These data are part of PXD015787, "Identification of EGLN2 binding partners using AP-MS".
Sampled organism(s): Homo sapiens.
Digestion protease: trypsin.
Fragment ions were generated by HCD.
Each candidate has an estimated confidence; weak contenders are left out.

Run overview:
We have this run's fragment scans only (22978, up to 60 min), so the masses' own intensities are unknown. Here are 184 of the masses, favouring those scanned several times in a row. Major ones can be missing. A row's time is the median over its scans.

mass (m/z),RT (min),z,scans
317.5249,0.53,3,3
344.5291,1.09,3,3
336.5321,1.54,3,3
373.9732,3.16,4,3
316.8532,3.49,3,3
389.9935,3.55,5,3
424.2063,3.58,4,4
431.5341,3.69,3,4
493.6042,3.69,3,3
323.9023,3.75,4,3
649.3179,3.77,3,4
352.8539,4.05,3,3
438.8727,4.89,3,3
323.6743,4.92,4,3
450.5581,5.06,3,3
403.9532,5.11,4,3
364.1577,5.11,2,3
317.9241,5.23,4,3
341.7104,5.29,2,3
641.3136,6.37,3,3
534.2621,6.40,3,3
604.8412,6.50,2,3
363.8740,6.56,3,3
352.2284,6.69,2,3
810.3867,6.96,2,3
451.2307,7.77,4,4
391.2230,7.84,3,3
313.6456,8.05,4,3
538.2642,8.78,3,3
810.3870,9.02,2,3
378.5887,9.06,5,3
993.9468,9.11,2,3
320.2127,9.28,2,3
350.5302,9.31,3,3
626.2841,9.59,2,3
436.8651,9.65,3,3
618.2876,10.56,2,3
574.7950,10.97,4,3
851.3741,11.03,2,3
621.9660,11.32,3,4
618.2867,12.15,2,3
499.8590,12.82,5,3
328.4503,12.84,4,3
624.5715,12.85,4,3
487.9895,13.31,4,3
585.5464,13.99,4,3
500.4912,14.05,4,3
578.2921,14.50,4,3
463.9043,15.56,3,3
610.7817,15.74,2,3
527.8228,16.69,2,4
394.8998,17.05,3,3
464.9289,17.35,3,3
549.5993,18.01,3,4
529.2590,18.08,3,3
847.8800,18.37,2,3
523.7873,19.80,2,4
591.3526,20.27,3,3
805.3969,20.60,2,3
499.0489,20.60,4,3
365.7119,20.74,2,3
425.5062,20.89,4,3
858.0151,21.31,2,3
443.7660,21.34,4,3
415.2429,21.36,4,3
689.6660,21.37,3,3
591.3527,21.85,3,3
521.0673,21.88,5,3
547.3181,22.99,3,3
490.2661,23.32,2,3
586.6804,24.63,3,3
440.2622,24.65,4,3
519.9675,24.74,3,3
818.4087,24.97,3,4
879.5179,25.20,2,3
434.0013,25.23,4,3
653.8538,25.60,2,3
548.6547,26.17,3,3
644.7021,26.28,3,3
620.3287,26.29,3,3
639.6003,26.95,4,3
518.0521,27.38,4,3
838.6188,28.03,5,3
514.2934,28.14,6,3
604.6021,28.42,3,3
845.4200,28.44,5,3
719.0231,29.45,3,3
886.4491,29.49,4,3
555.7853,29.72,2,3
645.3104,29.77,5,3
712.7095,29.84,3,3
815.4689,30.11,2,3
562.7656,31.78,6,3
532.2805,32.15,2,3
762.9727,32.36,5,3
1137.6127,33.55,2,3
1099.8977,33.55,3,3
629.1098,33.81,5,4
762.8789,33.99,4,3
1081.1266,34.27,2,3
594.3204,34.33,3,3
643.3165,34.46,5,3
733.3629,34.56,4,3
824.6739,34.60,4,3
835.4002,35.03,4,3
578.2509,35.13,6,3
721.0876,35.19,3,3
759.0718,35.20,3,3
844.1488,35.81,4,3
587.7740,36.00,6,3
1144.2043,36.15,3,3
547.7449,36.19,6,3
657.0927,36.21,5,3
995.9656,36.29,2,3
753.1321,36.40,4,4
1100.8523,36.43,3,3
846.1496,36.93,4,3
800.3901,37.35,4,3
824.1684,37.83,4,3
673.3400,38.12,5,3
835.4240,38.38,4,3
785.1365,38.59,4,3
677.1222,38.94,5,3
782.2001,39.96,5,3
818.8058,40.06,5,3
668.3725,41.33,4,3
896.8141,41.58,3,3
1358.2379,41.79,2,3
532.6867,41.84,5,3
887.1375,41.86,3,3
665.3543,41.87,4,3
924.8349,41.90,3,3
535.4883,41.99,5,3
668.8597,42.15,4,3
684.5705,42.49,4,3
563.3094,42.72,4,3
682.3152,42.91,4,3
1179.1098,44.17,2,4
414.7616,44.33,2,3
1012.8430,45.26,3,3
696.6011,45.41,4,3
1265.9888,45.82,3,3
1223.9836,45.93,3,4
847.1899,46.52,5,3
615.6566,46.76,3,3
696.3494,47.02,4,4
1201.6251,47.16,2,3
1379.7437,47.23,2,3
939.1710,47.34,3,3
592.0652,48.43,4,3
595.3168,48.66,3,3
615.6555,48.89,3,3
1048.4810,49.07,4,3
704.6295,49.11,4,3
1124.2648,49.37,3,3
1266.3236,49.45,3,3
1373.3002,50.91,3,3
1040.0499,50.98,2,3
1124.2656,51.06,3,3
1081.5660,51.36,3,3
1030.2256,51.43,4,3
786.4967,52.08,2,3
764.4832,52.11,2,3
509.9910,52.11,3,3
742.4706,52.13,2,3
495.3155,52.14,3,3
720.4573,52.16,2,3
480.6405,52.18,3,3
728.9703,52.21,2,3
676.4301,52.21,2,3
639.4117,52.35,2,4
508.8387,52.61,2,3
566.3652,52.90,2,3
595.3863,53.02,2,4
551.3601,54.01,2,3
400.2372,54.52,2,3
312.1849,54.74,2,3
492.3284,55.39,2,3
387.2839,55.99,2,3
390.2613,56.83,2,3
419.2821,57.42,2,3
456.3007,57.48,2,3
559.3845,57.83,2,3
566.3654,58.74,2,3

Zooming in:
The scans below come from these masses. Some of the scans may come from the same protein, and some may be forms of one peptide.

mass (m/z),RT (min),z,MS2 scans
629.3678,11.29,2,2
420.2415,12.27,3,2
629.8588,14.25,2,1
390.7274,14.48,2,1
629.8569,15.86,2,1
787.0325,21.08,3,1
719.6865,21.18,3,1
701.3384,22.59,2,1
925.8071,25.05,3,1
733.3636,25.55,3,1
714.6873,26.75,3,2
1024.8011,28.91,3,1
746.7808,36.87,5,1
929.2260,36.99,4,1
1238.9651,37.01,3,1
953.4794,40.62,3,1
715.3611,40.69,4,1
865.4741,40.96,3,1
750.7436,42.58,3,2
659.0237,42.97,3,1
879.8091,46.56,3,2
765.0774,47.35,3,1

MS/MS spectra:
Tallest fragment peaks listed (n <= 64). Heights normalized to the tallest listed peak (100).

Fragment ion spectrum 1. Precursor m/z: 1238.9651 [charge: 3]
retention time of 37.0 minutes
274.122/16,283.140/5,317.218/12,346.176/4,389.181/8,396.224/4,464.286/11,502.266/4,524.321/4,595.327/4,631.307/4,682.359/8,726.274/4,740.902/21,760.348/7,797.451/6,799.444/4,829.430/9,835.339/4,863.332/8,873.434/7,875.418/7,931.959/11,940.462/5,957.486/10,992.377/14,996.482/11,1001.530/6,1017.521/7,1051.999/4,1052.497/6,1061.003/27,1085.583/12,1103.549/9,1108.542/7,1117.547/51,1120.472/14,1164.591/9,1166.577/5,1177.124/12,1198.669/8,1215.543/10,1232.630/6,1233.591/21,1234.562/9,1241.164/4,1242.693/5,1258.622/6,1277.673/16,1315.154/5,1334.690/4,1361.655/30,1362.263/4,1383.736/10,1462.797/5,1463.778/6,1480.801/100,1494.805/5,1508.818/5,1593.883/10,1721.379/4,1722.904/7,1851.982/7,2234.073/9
Interpreted peaks:
y3 317.218
y4 464.286
y5 595.327
y6 682.359
y7 829.430
y8 957.486
y9 1085.583
y10 1198.669
y12 1383.736
y13 1480.801
y13++ 740.902
y14 1593.883
y14++ 797.451
y16 1851.982
y20++ 1177.124
y21++ 1241.164
y25++ 1494.805
b2 274.122
b6 726.274
b7 863.332
b8 992.377
b9 1120.472
b11 1361.655
b14++ 875.418
b15++ 931.959
b16++ 996.482
b17++ 1061.003
b18 2234.073
b18++ 1117.547
b21++ 1258.622
b22++ 1315.154
y8-NH3 940.462
y13-H2O 1462.797
y13-NH3 1463.778
b10-H2O 1215.543
b17-H2O++ 1051.999
b17-NH3++ 1052.497
b18-H2O++ 1108.542
a7 835.339
parent-H2O+++ 1232.630
internal-PGQ 283.140
internal-PQY 389.181
internal-LPGQ 396.224
internal-PQYL 502.266
internal-PGQLK 524.321
internal-PQYLE 631.307
internal-PQYLEE 760.348
Top hit: LC(+57.02)YSSDHEKLKPQYLEELPGQLKQFSMFLGK picked at isotope +1 (confidence 99%)

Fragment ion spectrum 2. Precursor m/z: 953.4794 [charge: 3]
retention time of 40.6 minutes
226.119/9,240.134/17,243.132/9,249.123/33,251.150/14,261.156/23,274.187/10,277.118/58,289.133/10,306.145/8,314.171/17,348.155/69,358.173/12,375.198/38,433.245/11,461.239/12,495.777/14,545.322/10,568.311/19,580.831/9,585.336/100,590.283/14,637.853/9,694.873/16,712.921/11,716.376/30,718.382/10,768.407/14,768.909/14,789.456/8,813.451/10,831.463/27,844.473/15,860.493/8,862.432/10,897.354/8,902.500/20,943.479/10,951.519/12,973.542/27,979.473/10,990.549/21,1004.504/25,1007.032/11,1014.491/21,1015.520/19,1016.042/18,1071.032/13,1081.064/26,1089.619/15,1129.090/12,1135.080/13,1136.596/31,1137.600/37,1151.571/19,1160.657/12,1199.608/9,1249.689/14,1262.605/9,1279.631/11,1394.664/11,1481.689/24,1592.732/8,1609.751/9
Interpreted peaks:
y2 261.156
y3 375.198
y5 585.336
y6 716.376
y7 844.473
y8 1004.504
y9 1151.571
y10 1279.631
y11 1394.664
y12 1481.689
y13 1609.751
y17++ 1014.491
y18++ 1071.032
y19++ 1135.080
y20++ 1199.608
b2 277.118
b3 348.155
b4 461.239
b5 590.283
b6 718.382
b7 831.463
b8 902.500
b9 973.542
b10 1136.596
b11 1249.689
y3-NH3 358.173
y5-NH3 568.311
y10-NH3 1262.605
y13-NH3 1592.732
b7-H2O 813.451
a2 249.123
a4 433.245
internal-LE 243.132
internal-C(+57.02)K 289.133
internal-AAY 306.145
internal-EAL 314.171
b10 13C 1137.600
Top hit: FEALEKIAAYLQSDQFC(+57.02)KMPINNK (confidence 99%)

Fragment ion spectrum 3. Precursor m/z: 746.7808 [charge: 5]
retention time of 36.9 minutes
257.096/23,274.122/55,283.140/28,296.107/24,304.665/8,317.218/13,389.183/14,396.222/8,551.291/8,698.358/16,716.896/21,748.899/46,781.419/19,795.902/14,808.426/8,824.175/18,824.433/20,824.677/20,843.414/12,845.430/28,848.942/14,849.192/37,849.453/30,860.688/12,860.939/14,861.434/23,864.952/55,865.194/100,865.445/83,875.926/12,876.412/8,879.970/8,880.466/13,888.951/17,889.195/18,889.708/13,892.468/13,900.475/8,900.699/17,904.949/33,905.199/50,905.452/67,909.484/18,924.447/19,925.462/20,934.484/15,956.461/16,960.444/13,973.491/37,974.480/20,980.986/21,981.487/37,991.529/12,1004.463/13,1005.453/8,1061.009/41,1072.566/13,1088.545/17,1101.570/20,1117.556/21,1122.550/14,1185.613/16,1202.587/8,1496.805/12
Interpreted peaks:
y3 317.218
y6 698.358
y7 845.430
y8 973.491
y9 1101.570
y9++ 551.291
y13 1496.805
y13++ 748.899
y16++ 934.484
y18++ 1072.566
b2 274.122
b17++ 1061.009
b18++ 1117.556
y8-CH4SO 909.484
y8-NH3 956.461
y15-NH3++ 861.434
y16-H2O++ 925.462
internal-PGQ 283.140
internal-PQY 389.183
Top hit: LC(+57.02)YSSDHEKLKPQYLEELPGQLKQFSM(+15.99)FLGK (confidence 90%)

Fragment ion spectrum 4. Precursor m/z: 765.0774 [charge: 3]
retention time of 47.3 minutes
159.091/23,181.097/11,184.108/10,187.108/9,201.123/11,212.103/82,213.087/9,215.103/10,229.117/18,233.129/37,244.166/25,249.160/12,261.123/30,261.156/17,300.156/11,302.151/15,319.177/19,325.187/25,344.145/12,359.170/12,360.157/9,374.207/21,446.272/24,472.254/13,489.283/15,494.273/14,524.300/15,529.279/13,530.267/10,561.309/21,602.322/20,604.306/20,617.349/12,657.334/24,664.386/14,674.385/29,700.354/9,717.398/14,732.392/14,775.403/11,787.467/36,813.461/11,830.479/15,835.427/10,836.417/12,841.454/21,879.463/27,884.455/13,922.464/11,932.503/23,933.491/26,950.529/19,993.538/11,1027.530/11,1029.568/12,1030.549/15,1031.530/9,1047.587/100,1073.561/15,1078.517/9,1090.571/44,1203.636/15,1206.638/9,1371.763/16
Interpreted peaks:
y2 261.156
y4 446.272
y5 561.309
y6 674.385
y7 787.467
y8 950.529
y9 1047.587
y9++ 524.300
y12 1371.763
b2 319.177
b6 775.403
b7 922.464
y9-H2O 1029.568
y9-NH3 1030.549
b2-NH3 302.151
b4-H2O 529.279
b4-NH3 530.267
internal-PNL 325.187
internal-DLD 344.145
internal-FPN 359.170
internal-DFP 360.157
internal-LPY 374.207
internal-FPNL 472.254
internal-PYLLD 602.322
Top hit: FK(+43.01)LDLDFPNLPYLLDGKNK (confidence 45%); (+43.01)-FKLDLDFPNLPYLLDGKNK (confidence 45%)
The fragments leave the site open.

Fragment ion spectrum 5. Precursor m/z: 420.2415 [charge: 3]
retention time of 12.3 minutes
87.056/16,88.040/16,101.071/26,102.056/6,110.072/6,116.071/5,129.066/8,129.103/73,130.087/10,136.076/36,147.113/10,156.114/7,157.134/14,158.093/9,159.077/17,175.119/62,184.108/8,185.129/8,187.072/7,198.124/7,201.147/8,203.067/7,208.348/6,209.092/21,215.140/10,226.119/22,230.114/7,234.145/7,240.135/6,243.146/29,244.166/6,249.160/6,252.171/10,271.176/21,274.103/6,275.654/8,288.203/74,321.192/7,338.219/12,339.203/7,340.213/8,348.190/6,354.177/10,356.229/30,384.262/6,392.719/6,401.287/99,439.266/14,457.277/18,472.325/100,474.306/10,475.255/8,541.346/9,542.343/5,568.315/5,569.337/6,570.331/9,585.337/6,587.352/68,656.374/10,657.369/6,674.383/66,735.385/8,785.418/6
Interpreted peaks:
y1 175.119
y2 288.203
y3 401.287
y3++ 201.147
y4 472.325
y5 587.352
y6 674.383
b2 243.146
b3 356.229
b4 457.277
b5 585.337
y1-NH3 158.093
y2-NH3 271.176
y3-NH3 384.262
y5-NH3 570.331
y6-H2O 656.374
y7-NH3 785.418
y7-H2O++ 392.719
b2-NH3 226.119
b3-H2O 338.219
b3-NH3 339.203
b4-H2O 439.266
b5-NH3 568.315
a1 87.056
internal-AI-CO 157.134
internal-N(+0.98)A-CO 159.077
internal-AI 185.129
internal-N(+0.98)A 187.072
internal-SN(+0.98) 203.067
internal-IT 215.140
internal-TQ 230.114
internal-SN(+0.98)A 274.103
immonium Q 101.071
Top hit: NKITQSN(+0.98)AILR (confidence 98%)

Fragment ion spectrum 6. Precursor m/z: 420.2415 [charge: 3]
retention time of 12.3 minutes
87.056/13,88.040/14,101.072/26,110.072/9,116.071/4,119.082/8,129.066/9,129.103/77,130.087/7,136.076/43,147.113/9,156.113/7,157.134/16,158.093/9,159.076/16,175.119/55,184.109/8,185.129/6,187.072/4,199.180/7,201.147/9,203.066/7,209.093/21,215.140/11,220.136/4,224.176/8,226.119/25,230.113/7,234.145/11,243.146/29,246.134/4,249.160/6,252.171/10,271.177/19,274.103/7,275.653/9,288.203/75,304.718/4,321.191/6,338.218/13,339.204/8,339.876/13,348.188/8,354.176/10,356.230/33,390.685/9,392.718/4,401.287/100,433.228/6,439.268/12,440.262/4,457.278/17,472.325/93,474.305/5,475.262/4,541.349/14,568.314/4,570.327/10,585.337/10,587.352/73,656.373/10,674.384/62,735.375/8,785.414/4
Same precursor as scan 5 and at about the same time. The peaks in common include scan 5's b5, y1, y2, y3, y3++, y4, y5 and y6.
Interpreted peaks:
y1 175.119
y2 288.203
y3 401.287
y3++ 201.147
y4 472.325
y5 587.352
y6 674.384
b2 243.146
b3 356.230
b4 457.278
b5 585.337
y1-NH3 158.093
y2-NH3 271.177
y5-NH3 570.327
y6-H2O 656.373
y7-NH3 785.414
y7-H2O++ 392.718
b2-NH3 226.119
b3-H2O 338.218
b3-NH3 339.204
b4-H2O 439.268
b4-H2O++ 220.136
b5-NH3 568.314
a1 87.056
internal-AI-CO 157.134
internal-N(+0.98)A-CO 159.076
internal-AI 185.129
internal-N(+0.98)A 187.072
internal-SN(+0.98) 203.066
internal-IT 215.140
internal-TQ 230.113
internal-SN(+0.98)A 274.103
immonium Q 101.072
Top hit: NKITQSN(+0.98)AILR (confidence 99%)

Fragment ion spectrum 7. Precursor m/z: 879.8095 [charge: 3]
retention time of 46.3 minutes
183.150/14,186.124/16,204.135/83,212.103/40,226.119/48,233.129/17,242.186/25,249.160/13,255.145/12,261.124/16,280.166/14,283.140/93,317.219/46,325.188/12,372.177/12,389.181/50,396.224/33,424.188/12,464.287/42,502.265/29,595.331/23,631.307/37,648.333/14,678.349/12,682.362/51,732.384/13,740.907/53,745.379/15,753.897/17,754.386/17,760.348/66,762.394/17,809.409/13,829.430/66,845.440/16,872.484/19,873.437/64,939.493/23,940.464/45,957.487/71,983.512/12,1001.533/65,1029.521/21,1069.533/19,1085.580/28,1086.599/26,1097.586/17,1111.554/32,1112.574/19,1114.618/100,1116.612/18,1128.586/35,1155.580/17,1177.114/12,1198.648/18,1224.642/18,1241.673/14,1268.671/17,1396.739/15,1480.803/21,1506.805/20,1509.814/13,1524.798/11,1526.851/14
Interpreted peaks:
y2 204.135
y3 317.219
y4 464.287
y5 595.331
y6 682.362
y7 829.430
y8 957.487
y9 1128.586
y10 1241.673
y13++ 762.394
b2 242.186
b7 872.484
b8 1001.533
b9 1114.618
b11 1268.671
b12 1396.739
b13 1509.814
y2-H2O 186.124
y8-NH3 940.464
y9-NH3 1111.554
y10-NH3 1224.642
y13-NH3++ 753.897
b8-H2O 983.512
b9-NH3 1097.586
internal-PQ 226.119
internal-PGQ 283.140
internal-LEE 372.177
internal-PQY 389.181
internal-LPGQ 396.224
internal-PQYL 502.265
internal-PQYLE 631.307
internal-PQYLEE 760.348
Top hit: LKPQYLEELPGQLK(+43.01)QFSMFLGK (confidence 90%)

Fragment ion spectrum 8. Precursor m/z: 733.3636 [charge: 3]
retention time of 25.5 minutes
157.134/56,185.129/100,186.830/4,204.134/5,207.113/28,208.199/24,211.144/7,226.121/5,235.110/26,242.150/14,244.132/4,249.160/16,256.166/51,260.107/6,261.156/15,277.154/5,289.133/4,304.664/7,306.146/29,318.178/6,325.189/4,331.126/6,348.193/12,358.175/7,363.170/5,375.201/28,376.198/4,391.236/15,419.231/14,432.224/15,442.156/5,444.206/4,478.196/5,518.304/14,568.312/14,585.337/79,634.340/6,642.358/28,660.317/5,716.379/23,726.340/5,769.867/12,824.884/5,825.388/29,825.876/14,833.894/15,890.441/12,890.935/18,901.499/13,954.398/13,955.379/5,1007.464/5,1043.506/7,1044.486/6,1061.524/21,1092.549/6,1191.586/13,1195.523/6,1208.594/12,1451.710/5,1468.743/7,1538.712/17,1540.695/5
Against scan 2, the neutral mass is about 660.35 Da lighter. Recurring here: scan 2's y2, y3, y5 and y6.
Interpreted peaks:
y2 261.156
y3 375.201
y5 585.337
y6 716.379
y7 901.499
y8 1061.524
y9 1208.594
y11++ 726.340
y12 1538.712
y12++ 769.867
y13++ 833.894
y14++ 890.441
b2 185.129
b3 256.166
b4 419.231
y2-NH3 244.132
y3-NH3 358.175
y5-NH3 568.312
y8-NH3 1044.486
y10-NH3++ 660.317
y13-H2O++ 824.884
b6-H2O 642.358
a2 157.134
a4 391.236
internal-AY-CO 207.113
internal-PI 211.144
internal-AY 235.110
internal-LQ 242.150
internal-YL-CO 249.160
internal-YL 277.154
internal-AAY 306.146
internal-PIN 325.189
internal-QSD 331.126
internal-AYL 348.193
internal-SDQF 478.196
y14++ 13C 890.935
Top hit: IAAYLQSDQFC(+57.02)K(+57.02)MPINNK (confidence 90%)

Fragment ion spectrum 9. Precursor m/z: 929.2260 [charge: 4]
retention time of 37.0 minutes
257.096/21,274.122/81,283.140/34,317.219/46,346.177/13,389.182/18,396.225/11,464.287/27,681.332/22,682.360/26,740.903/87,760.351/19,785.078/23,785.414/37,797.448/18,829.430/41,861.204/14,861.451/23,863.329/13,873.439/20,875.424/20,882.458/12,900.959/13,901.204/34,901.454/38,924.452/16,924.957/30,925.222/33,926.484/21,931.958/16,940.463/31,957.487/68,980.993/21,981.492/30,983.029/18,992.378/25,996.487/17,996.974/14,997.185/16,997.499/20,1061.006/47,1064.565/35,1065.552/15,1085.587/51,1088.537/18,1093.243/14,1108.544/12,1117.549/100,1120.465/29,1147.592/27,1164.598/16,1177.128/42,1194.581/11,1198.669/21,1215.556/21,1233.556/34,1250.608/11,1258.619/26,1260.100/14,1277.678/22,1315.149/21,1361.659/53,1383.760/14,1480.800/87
Relative to scan 3, this peptide measures about 15.99 Da lighter. Recurring here: scan 3's b2, b17++, b18++ and y3. Moved by the same mass: that scan's y6 to 682.360, y7 to 829.430, y8 to 957.487, y9 to 1085.587, y13 to 1480.800.
Interpreted peaks:
y3 317.219
y4 464.287
y6 682.360
y7 829.430
y8 957.487
y9 1085.587
y10 1198.669
y12 1383.760
y13 1480.800
y13++ 740.903
y14++ 797.448
y16++ 926.484
y17++ 983.029
y18++ 1064.565
y20++ 1177.128
y20+++ 785.078
y28+++ 1093.243
y29+++ 1147.592
y30++++ 900.959
b2 274.122
b7 863.329
b8 992.378
b9 1120.465
b10 1233.556
b11 1361.659
b11++ 681.332
b14++ 875.424
b15++ 931.958
b16++ 996.487
b17++ 1061.006
b18++ 1117.549
b20++ 1194.581
b21++ 1258.619
b22++ 1315.149
y8-NH3 940.463
b10-H2O 1215.556
b18-H2O++ 1108.544
parent-NH3++++ 924.957
internal-PGQ 283.140
internal-PQY 389.182
internal-LPGQ 396.225
internal-PQYLEE 760.351
y20+++ 13C 785.414
y30++++ 13C 901.204
y30++++ 13C2 901.454
Top hit: LC(+57.02)YSSDHEKLKPQYLEELPGQLKQFSMFLGK (confidence 99%)

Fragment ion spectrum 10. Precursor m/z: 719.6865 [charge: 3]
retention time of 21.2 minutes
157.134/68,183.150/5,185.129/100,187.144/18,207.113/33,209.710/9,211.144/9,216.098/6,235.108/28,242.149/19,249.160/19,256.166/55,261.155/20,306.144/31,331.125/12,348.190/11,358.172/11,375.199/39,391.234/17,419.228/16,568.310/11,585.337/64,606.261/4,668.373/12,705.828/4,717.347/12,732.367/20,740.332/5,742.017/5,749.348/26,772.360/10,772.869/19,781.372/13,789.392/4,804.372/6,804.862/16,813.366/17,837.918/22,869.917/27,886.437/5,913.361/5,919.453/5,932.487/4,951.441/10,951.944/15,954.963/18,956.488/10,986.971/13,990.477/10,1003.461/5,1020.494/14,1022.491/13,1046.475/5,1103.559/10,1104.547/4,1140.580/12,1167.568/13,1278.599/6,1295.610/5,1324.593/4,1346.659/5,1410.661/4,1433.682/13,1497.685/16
Against scan 8, this peptide measures about 41.03 Da lighter. Recurring here: scan 8's b2, b3, b4, y2, y3 and y5. Shifted by that mass, divided by the ion's charge: that scan's y8 to 1020.494, y9 to 1167.568, y11++ to 705.828, y12 to 1497.685, y12++ to 749.348.
Interpreted peaks:
y2 261.155
y3 375.199
y5 585.337
y6 732.367
y8 1020.494
y9 1167.568
y10 1295.610
y11 1410.661
y11++ 705.828
y12 1497.685
y12++ 749.348
y13++ 813.366
y14++ 869.917
y15++ 951.441
y16++ 986.971
y17++ 1022.491
b2 185.129
b3 256.166
b4 419.228
b9 990.477
y3-NH3 358.172
y5-NH3 568.310
y6-CH4SO 668.373
y8-NH3 1003.461
y10-NH3 1278.599
y11-CH4SO 1346.659
y12-CH4SO 1433.682
y12-CH4SO++ 717.347
y12-H2O++ 740.332
y13-CH4SO++ 781.372
y13-H2O++ 804.372
y13-NH3++ 804.862
y14-CH4SO++ 837.918
y15-CH4SO++ 919.453
y16-CH4SO++ 954.963
a2 157.134
a4 391.234
internal-PI-CO 183.150
internal-AY-CO 207.113
internal-PI 211.144
internal-QS 216.098
internal-AY 235.108
internal-LQ 242.149
internal-AAY 306.144
internal-QSD 331.125
internal-AYL 348.190
y15++ 13C 951.944
Top hit: IAAYLQSDQFC(+57.02)KM(+15.99)PINNK (confidence 99%)

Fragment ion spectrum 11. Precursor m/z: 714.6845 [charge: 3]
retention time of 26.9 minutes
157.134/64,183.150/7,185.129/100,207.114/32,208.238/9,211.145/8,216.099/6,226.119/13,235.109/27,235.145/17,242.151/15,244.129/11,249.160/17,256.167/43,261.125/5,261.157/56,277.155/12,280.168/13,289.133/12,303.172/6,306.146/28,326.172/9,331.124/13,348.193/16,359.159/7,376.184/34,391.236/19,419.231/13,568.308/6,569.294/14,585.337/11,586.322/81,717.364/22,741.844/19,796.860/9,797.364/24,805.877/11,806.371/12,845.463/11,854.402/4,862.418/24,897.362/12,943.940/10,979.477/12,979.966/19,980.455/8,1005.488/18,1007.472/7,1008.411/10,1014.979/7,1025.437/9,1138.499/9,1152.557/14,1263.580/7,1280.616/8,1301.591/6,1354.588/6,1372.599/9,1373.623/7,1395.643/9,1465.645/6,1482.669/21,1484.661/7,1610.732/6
Compared with scan 8, this peptide measures about 56.04 Da lighter. Shared peaks include that scan's b2, b3, b4 and y2. Shifted by that mass, divided by the ion's charge: that scan's y7 to 845.463, y8 to 1005.488, y9 to 1152.557, y12 to 1482.669, y12++ to 741.844.
Interpreted peaks:
y2 261.157
y3 376.184
y5 586.322
y6 717.364
y7 845.463
y8 1005.488
y9 1152.557
y10 1280.616
y11 1395.643
y12 1482.669
y12++ 741.844
y13 1610.732
y13++ 805.877
y15++ 943.940
y17++ 1014.979
b2 185.129
b3 256.167
b4 419.231
y2-NH3 244.129
y3-NH3 359.159
y5-NH3 569.294
y10-NH3 1263.580
y12-NH3 1465.645
y13-H2O++ 796.860
y13-NH3++ 797.364
a2 157.134
a4 391.236
internal-PI-CO 183.150
internal-AY-CO 207.114
internal-PI 211.145
internal-QS 216.099
internal-AY 235.109
internal-LQ 242.151
internal-YL-CO 249.160
internal-YL 277.155
internal-C(+57.02)K 289.133
internal-AAY 306.146
internal-PIN(+0.98) 326.172
internal-QSD 331.124
internal-AYL 348.193
Top hit: IAAYLQSDQFC(+57.02)KMPIN(+0.98)NK (confidence 98%)

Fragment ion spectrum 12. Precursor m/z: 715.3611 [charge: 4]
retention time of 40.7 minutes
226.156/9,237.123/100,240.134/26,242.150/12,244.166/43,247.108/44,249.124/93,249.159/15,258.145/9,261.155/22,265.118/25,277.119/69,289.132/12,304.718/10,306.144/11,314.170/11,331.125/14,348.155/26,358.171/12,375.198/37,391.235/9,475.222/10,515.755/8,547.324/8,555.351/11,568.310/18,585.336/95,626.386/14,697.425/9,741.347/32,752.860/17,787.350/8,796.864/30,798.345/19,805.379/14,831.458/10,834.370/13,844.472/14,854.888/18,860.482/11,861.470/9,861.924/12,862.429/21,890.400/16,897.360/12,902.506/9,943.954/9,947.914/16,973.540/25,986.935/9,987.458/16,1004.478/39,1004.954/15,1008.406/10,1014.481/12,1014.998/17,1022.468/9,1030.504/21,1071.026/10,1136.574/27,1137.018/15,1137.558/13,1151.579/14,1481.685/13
The same neutral mass as scan 2, at another charge and at about the same time. Recurring here: scan 2's y2, y3, y5, y7, y9, y12, y17++ and y18++.
Interpreted peaks:
y2 261.155
y3 375.198
y5 585.336
y7 844.472
y9 1151.579
y12 1481.685
y12++ 741.347
y13++ 805.379
y14++ 861.924
y17++ 1014.481
y18++ 1071.026
b2 277.119
b3 348.155
b7 831.458
b8 902.506
b9 973.540
b19++ 1137.558
y3-NH3 358.171
y5-NH3 568.310
y13-NH3++ 796.864
a2 249.124
internal-EK-H2O 240.134
internal-LQ 242.150
internal-EK 258.145
internal-C(+57.02)K 289.132
internal-AAY 306.144
internal-EAL 314.170
internal-QSD 331.125
y14++ 13C 862.429
Top hit: FEALEKIAAYLQSDQFC(+57.02)KMPINNK (confidence 99%)

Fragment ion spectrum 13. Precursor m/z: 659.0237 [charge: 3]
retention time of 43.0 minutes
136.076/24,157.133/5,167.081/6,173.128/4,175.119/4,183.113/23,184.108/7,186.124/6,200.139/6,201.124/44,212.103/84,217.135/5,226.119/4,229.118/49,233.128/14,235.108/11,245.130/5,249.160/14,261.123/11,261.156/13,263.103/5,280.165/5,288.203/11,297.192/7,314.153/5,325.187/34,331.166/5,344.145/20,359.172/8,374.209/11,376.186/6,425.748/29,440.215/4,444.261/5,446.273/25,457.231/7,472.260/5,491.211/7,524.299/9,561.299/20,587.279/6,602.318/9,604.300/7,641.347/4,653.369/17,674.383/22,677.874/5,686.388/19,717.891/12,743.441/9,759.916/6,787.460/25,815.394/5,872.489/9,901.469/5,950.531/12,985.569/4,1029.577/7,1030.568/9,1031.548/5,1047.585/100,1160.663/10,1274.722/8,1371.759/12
Interpreted peaks:
y2 261.156
y4 446.273
y5 561.299
y6 674.383
y7 787.460
y8 950.531
y9 1047.585
y9++ 524.299
y10 1160.663
y11 1274.722
y12 1371.759
y12++ 686.388
y13++ 759.916
b2 229.118
b4 457.231
b5 604.300
b7 815.394
y9-H2O 1029.577
y9-NH3 1030.568
y12-NH3++ 677.874
a2 201.124
internal-PN-CO 184.108
internal-GK 186.124
internal-PN 212.103
internal-FP-CO 217.135
internal-PY-CO 233.128
internal-DF-CO 235.108
internal-FP 245.130
internal-PY 261.123
internal-DF 263.103
internal-PNL 325.187
internal-DLD 344.145
internal-FPN 359.172
internal-LPY 374.209
internal-LDF 376.186
internal-DLDF 491.211
internal-PYLLD 602.318
immonium Y 136.076
Top hit: LDLDFPNLPYLLDGKNK (confidence 99%)

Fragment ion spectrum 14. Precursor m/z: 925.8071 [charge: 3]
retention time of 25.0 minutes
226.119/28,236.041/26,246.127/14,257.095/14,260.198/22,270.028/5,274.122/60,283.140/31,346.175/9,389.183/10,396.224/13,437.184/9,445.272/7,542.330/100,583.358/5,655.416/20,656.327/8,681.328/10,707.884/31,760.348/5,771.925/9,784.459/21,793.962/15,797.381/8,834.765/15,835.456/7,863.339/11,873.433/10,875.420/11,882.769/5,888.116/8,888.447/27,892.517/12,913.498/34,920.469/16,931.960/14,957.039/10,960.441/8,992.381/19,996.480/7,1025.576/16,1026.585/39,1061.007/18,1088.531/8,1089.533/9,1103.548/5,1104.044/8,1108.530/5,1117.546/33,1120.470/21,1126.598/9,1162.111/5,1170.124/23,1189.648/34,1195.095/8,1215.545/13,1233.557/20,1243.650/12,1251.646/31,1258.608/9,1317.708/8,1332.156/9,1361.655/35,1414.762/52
Against scan 9, the neutral mass is about 938.48 Da lighter. Shared peaks include scan 9's b11, b11++, b14++, b15++, b16++, b17++, b18++ and b21++. Moved by the same mass, divided by the ion's charge: scan 9's y10 to 260.198 (y2 here), y13 to 542.330 (y5 here), y20++ to 707.884 (y12++ here), y29+++ to 834.765 (y21+++ here).
Interpreted peaks:
y2 260.198
y4 445.272
y5 542.330
y6 655.416
y7 784.459
y8 913.498
y9 1026.585
y10 1189.648
y11 1317.708
y12 1414.762
y12++ 707.884
y13++ 771.925
y15++ 892.517
y16++ 957.039
y17++ 1025.576
y19++ 1126.598
y20++ 1170.124
y21++ 1251.646
y21+++ 834.765
y22+++ 888.116
b2 274.122
b3 437.184
b7 863.339
b8 992.381
b9 1120.470
b10 1233.557
b11 1361.655
b11++ 681.328
b14++ 875.420
b15++ 931.960
b16++ 996.480
b17++ 1061.007
b18++ 1117.546
b21++ 1258.608
b10-H2O 1215.545
b18-H2O++ 1108.530
a2 246.127
internal-PQ 226.119
internal-PGQ 283.140
internal-PQY 389.183
internal-LPGQ 396.224
internal-PQYLEE 760.348
Top hit: LC(+57.02)YSSDHEKLKPQYLEELPGQLK (confidence 99%)

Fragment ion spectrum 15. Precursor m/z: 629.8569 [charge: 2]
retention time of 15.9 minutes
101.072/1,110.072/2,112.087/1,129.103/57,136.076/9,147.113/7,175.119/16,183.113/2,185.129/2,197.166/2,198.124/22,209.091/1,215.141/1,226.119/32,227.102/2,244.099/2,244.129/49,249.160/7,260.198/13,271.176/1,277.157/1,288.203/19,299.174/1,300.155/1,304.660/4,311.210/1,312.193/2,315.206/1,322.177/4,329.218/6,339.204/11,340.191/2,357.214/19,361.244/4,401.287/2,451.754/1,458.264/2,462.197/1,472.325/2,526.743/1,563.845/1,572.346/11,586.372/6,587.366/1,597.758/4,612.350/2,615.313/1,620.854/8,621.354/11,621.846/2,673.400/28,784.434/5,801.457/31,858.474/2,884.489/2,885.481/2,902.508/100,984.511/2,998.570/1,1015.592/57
Same neutral mass as scan 5, in a different charge state, but 4 min later. A modification may sit on another residue here, which would move the fragments between the two sites. Shared peaks include scan 5's y1, y2, y3 and y4.
Interpreted peaks:
y1 175.119
y2 288.203
y3 401.287
y4 472.325
y5 586.372
y6 673.400
y7 801.457
y8 902.508
y8++ 451.754
y9 1015.592
y10++ 572.346
b2 244.129
b3 357.214
b4 458.264
y2-NH3 271.176
y7-NH3 784.434
y8-H2O 884.489
y8-NH3 885.481
y9-NH3 998.570
b2-H2O 226.119
b2-NH3 227.102
b3-H2O 339.204
b3-NH3 340.191
a3 329.218
parent-H2O++ 620.854
internal-AI 185.129
internal-IT 215.141
internal-NAI 299.174
immonium Q 101.072
immonium R-NH3 112.087
parent-H2O++ 13C 621.354
Top hit: N(+0.98)KITQSNAILR (confidence 99%)

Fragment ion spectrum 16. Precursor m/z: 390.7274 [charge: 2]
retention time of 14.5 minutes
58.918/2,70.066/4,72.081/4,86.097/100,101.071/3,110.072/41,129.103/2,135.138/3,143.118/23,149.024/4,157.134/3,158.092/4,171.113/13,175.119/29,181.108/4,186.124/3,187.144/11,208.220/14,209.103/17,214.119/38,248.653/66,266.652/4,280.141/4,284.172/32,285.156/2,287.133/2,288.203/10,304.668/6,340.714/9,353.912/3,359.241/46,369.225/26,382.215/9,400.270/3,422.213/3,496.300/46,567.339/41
Interpreted peaks:
y1 175.119
y2 288.203
y3 359.241
y4 496.300
y4++ 248.653
y5 567.339
y5++ 284.172
y6++ 340.714
b2 214.119
b3 285.156
b4 422.213
y1-NH3 158.092
a2 186.124
parent-NH3++ 382.215
internal-AH-CO 181.108
internal-AH 209.103
internal-AHA 280.141
immonium L/I 86.097
immonium H 110.072
Top hit: (+43.01)-GLAHAIR (confidence 85%)

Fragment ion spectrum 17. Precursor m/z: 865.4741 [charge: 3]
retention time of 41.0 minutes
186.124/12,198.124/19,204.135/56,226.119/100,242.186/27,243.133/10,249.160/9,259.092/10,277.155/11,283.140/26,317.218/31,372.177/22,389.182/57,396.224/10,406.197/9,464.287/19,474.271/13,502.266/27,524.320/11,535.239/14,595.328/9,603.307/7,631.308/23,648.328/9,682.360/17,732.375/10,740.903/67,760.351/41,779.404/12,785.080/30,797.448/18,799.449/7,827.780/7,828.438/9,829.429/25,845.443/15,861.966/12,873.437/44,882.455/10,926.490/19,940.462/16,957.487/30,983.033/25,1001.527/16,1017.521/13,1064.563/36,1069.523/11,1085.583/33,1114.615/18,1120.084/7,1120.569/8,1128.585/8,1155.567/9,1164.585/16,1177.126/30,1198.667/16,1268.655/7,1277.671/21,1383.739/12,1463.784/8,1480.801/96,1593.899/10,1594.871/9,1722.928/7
Against scan 7, this peptide measures about 43.01 Da lighter. Recurring here: scan 7's b9, y2, y3, y4, y5, y6, y7 and y8. Moved by the same mass, divided by the ion's charge: that scan's y9 to 1085.583, y10 to 1198.667, y13++ to 740.903.
Interpreted peaks:
y2 204.135
y3 317.218
y4 464.287
y5 595.328
y6 682.360
y7 829.429
y8 957.487
y9 1085.583
y10 1198.667
y12 1383.739
y13 1480.801
y13++ 740.903
y14++ 797.448
y15 1722.928
y15++ 861.966
y16++ 926.490
y17++ 983.033
y18++ 1064.563
y19++ 1128.585
y20++ 1177.126
y20+++ 785.080
y21+++ 827.780
b2 242.186
b8 1001.527
b9 1114.615
y2-H2O 186.124
y8-NH3 940.462
y13-NH3 1463.784
y19-NH3++ 1120.084
internal-PQ-CO 198.124
internal-PQ 226.119
internal-LE 243.133
internal-YL-CO 249.160
internal-EE 259.092
internal-YL 277.155
internal-PGQ 283.140
internal-LEE 372.177
internal-PQY 389.182
internal-LPGQ 396.224
internal-YLE 406.197
internal-PQYL 502.266
internal-PGQLK 524.320
internal-YLEE 535.239
internal-PQYLE 631.308
internal-PQYLEE 760.351
Top hit: LKPQYLEELPGQLKQFSMFLGK (confidence 99%)

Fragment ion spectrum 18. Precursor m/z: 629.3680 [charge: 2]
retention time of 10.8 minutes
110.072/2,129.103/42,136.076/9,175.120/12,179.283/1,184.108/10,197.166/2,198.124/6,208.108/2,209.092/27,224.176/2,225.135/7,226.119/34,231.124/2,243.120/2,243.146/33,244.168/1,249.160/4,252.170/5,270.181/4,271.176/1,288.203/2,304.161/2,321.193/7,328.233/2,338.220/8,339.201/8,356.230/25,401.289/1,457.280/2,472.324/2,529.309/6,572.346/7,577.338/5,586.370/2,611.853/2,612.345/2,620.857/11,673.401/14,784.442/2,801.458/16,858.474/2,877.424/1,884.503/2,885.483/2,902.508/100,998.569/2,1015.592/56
Against scan 15, the neutral mass is about 0.98 Da lighter. Shared peaks include scan 15's y3, y4, y5, y6, y7, y8, y9 and y10++. Shifted by that mass: that scan's b2 to 243.146, b3 to 356.230, b4 to 457.280.
Interpreted peaks:
y1 175.120
y2 288.203
y3 401.289
y4 472.324
y5 586.370
y6 673.401
y7 801.458
y8 902.508
y9 1015.592
y10++ 572.346
b2 243.146
b3 356.230
b4 457.280
y2-NH3 271.176
y8-H2O 884.503
y8-NH3 885.483
y9-NH3 998.569
b2-H2O 225.135
b2-NH3 226.119
b3-H2O 338.220
b3-NH3 339.201
a3 328.233
parent-NH3++ 620.857
Top hit: NKITQSNAILR (confidence 99%)

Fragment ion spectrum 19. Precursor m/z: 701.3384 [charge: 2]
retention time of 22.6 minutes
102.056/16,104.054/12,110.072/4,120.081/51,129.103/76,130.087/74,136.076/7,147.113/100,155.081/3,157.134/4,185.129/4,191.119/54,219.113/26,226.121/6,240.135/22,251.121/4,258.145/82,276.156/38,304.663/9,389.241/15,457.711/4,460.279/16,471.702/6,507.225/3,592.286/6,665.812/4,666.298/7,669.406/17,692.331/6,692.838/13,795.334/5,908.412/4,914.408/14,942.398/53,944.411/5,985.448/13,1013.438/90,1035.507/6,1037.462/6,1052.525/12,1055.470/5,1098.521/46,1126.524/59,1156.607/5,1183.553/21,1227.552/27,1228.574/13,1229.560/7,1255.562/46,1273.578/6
Interpreted peaks:
y1 147.113
y2 276.156
y3 389.241
y4 460.279
y8 1052.525
y9 1183.553
y9++ 592.286
y10++ 665.812
b2 219.113
b7 942.398
b7++ 471.702
b8 1013.438
b8++ 507.225
b9 1126.524
b10 1255.562
y1-H2O 129.103
y1-NH3 130.087
y2-H2O 258.145
y8-NH3 1035.507
a2 191.119
a7 914.408
a8 985.448
a9 1098.521
parent-H2O++ 692.331
internal-AL-CO 157.134
internal-AL 185.129
immonium E 102.056
immonium M 104.054
immonium F 120.081
Top hit: AFMC(+57.02)RFEALEK (confidence 99%)

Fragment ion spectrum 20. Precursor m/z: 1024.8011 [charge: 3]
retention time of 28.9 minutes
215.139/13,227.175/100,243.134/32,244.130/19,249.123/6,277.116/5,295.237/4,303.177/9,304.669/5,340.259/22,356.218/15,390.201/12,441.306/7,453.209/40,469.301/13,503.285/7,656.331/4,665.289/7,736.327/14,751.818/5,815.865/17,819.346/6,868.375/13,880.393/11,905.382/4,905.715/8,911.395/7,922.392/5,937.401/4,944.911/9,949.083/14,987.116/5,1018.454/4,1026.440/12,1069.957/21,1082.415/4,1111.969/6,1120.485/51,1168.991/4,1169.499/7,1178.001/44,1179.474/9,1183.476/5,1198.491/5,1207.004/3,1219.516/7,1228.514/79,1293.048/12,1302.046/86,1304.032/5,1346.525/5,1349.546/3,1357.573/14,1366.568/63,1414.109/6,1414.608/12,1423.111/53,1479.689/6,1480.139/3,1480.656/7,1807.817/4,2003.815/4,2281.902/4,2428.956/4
Interpreted peaks:
y3 453.209
y5 665.289
y6 736.327
y8 922.392
y9 1082.415
y10 1183.476
y11 1346.525
y12++ 751.818
y13++ 815.865
y14++ 880.393
y15++ 944.911
y16++ 1026.440
y17++ 1069.957
y18++ 1120.485
y19++ 1178.001
y20++ 1228.514
y21++ 1302.046
y22++ 1366.568
y23++ 1423.111
y23+++ 949.083
b2 227.175
b3 340.259
b4 469.301
y18-NH3++ 1111.969
y19-H2O++ 1168.991
y19-NH3++ 1169.499
y20-H2O++ 1219.516
y21-H2O++ 1293.048
y22-H2O++ 1357.573
y23-H2O++ 1414.109
y23-NH3++ 1414.608
a4 441.306
parent-H2O+++ 1018.454
internal-LE-CO 215.139
internal-LE 243.134
internal-FT 249.123
internal-EF 277.116
internal-LLE 356.218
internal-LEF 390.201
internal-LLEF 503.285
Top hit: LLLEFTDTSYEEKRYTC(+57.02)GEAPDYDR picked at isotope +1 (confidence 99%)

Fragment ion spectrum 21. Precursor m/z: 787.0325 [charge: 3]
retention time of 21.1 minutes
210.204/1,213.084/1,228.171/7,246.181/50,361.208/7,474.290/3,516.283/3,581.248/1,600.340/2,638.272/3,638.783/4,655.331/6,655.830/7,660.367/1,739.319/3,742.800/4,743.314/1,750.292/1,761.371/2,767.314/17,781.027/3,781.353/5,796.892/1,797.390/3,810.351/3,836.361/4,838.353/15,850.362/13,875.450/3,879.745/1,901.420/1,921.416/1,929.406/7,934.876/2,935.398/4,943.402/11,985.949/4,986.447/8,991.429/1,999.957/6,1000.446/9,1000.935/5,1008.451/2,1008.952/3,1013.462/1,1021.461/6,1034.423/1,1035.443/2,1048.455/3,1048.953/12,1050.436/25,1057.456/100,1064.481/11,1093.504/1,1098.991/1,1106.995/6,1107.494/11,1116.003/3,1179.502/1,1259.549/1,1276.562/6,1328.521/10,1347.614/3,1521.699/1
Interpreted peaks:
y2 246.181
y3 361.208
y4 474.290
y5 660.367
y7 875.450
y8++ 516.283
y10++ 655.331
y12++ 761.371
y13++ 796.892
b4 581.248
b5 638.272
b6 767.314
b7 838.353
b8 935.398
b9 1050.436
b11 1328.521
b14++ 850.362
b15++ 943.402
b16++ 999.957
b17++ 1057.456
b18++ 1106.995
y2-H2O 228.171
b6-NH3 750.292
b15-NH3++ 934.876
b16-NH3++ 991.429
b17-H2O++ 1048.455
b17-NH3++ 1048.953
a6 739.319
a7 810.351
parent-H2O+++ 781.027
parent-NH3+++ 781.353
y10++ 13C 655.830
b18++ 13C 1107.494
Top hit: RYTC(+57.02)GEAPDYDRSQWLDVK (confidence 99%)

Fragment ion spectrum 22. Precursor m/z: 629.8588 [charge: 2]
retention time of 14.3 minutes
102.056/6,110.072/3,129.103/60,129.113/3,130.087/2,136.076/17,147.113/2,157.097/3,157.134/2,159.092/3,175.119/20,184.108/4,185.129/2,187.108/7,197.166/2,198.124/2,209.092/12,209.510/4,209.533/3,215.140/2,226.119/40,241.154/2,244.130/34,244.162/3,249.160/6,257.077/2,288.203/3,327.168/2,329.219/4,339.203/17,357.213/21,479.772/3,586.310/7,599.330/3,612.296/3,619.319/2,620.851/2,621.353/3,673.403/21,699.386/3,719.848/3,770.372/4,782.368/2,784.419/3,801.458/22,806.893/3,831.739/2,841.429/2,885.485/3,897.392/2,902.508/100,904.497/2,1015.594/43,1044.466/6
The same precursor as scan 15, but 2 min earlier. Recurring here: scan 15's b2, b3, y1, y2, y6, y7, y8 and y9.
Interpreted peaks:
y1 175.119
y2 288.203
y6 673.403
y7 801.458
y8 902.508
y9 1015.594
b2 244.130
b3 357.213
y8-NH3 885.485
b2-H2O 226.119
b3-H2O 339.203
b7-NH3 770.372
a3 329.219
parent-H2O++ 620.851
parent-NH3++ 621.353
internal-AI-CO 157.134
internal-AI 185.129
internal-IT 215.140
immonium R 129.113
Top hit: N(+0.98)KITQSNAILR (confidence 99%)

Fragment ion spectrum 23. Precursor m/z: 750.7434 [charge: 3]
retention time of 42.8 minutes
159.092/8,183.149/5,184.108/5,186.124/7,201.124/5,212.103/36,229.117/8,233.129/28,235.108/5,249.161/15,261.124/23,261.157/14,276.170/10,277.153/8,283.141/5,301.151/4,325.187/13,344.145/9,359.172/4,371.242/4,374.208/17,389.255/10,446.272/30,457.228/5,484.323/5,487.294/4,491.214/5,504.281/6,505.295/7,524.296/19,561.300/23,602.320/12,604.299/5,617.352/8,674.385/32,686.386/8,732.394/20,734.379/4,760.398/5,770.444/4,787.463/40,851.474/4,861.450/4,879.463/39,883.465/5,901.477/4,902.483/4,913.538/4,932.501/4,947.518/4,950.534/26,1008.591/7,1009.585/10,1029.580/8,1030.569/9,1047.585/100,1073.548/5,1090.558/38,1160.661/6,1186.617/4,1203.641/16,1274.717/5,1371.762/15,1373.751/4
Against scan 13, the neutral mass is about 275.16 Da heavier. Recurring here: that scan's y7, y8, y9, y9++, y10, y11, y12 and y12++. Shifted by that mass: that scan's b2 to 504.281 (b4 here), b4 to 732.394 (b6 here), b5 to 879.463 (b7 here), b7 to 1090.558 (b9 here).
Interpreted peaks:
y2 261.157
y4 446.272
y5 561.300
y6 674.385
y7 787.463
y8 950.534
y9 1047.585
y9++ 524.296
y10 1160.661
y11 1274.717
y12 1371.762
y12++ 686.386
b2 276.170
b3 389.255
b4 504.281
b6 732.394
b7 879.463
b9 1090.558
b10 1203.641
b10++ 602.320
y7-NH3 770.444
y9-H2O 1029.580
b3-H2O 371.242
b3-H2O++ 186.124
b7-H2O 861.450
b10-NH3 1186.617
internal-PN-CO 184.108
internal-LD-CO 201.124
internal-PN 212.103
internal-LD 229.117
internal-PY-CO 233.129
internal-YL-CO 249.161
internal-PY 261.124
internal-YL 277.153
internal-DGK 301.151
internal-PNL 325.187
internal-DLD 344.145
internal-FPN 359.172
internal-LPY 374.208
internal-LDLD 457.228
internal-LPYL 487.294
internal-DLDF 491.214
Top hit: FKLDLDFPNLPYLLDGKNK (confidence 99%)

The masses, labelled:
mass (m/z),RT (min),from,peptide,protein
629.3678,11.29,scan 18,NKITQSNAILR,GSTM3
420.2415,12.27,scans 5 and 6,NKITQSN(+0.98)AILR,GSTM3
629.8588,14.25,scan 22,N(+0.98)KITQSNAILR,GSTM3
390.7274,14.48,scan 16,(+43.01)-GLAHAIR,GSTM3 (or a close relative)
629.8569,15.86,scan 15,N(+0.98)KITQSNAILR,GSTM3
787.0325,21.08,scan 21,RYTC(+57.02)GEAPDYDRSQWLDVK,GSTM3
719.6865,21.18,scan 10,IAAYLQSDQFC(+57.02)KM(+15.99)PINNK,GSTM3
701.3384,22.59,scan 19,AFMC(+57.02)RFEALEK,GSTM3
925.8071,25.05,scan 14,LC(+57.02)YSSDHEKLKPQYLEELPGQLK,GSTM3
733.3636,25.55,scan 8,IAAYLQSDQFC(+57.02)K(+57.02)MPINNK,GSTM3
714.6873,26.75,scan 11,IAAYLQSDQFC(+57.02)KMPIN(+0.98)NK,GSTM3
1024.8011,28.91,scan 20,LLLEFTDTSYEEKRYTC(+57.02)GEAPDYDR picked at isotope +1,GSTM3
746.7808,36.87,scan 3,LC(+57.02)YSSDHEKLKPQYLEELPGQLKQFSM(+15.99)FLGK,GSTM3
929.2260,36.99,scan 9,LC(+57.02)YSSDHEKLKPQYLEELPGQLKQFSMFLGK,GSTM3
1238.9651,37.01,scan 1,LC(+57.02)YSSDHEKLKPQYLEELPGQLKQFSMFLGK picked at isotope +1,GSTM3
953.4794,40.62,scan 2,FEALEKIAAYLQSDQFC(+57.02)KMPINNK,GSTM3
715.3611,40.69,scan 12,FEALEKIAAYLQSDQFC(+57.02)KMPINNK,GSTM3
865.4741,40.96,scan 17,LKPQYLEELPGQLKQFSMFLGK,GSTM3
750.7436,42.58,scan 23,FKLDLDFPNLPYLLDGKNK,GSTM3
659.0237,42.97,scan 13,LDLDFPNLPYLLDGKNK,GSTM3
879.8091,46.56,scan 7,LKPQYLEELPGQLK(+43.01)QFSMFLGK,GSTM3
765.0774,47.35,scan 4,FK(+43.01)LDLDFPNLPYLLDGKNK (site uncertain),GSTM3

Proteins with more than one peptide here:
- Scans 1, 2, 3, 4, 5, 6, 7, 8, 9, 10, 11, 12, 13, 14, 15, 16, 17, 18, 19, 20, 21, 22 and 23: 12 peptides of Glutathione S-transferase Mu 3 (GSTM3, P21266). These scans cover residues 16-82, 118-148 and 187-215 of its 225 residues. 1 of the peptides could also come from a close relative.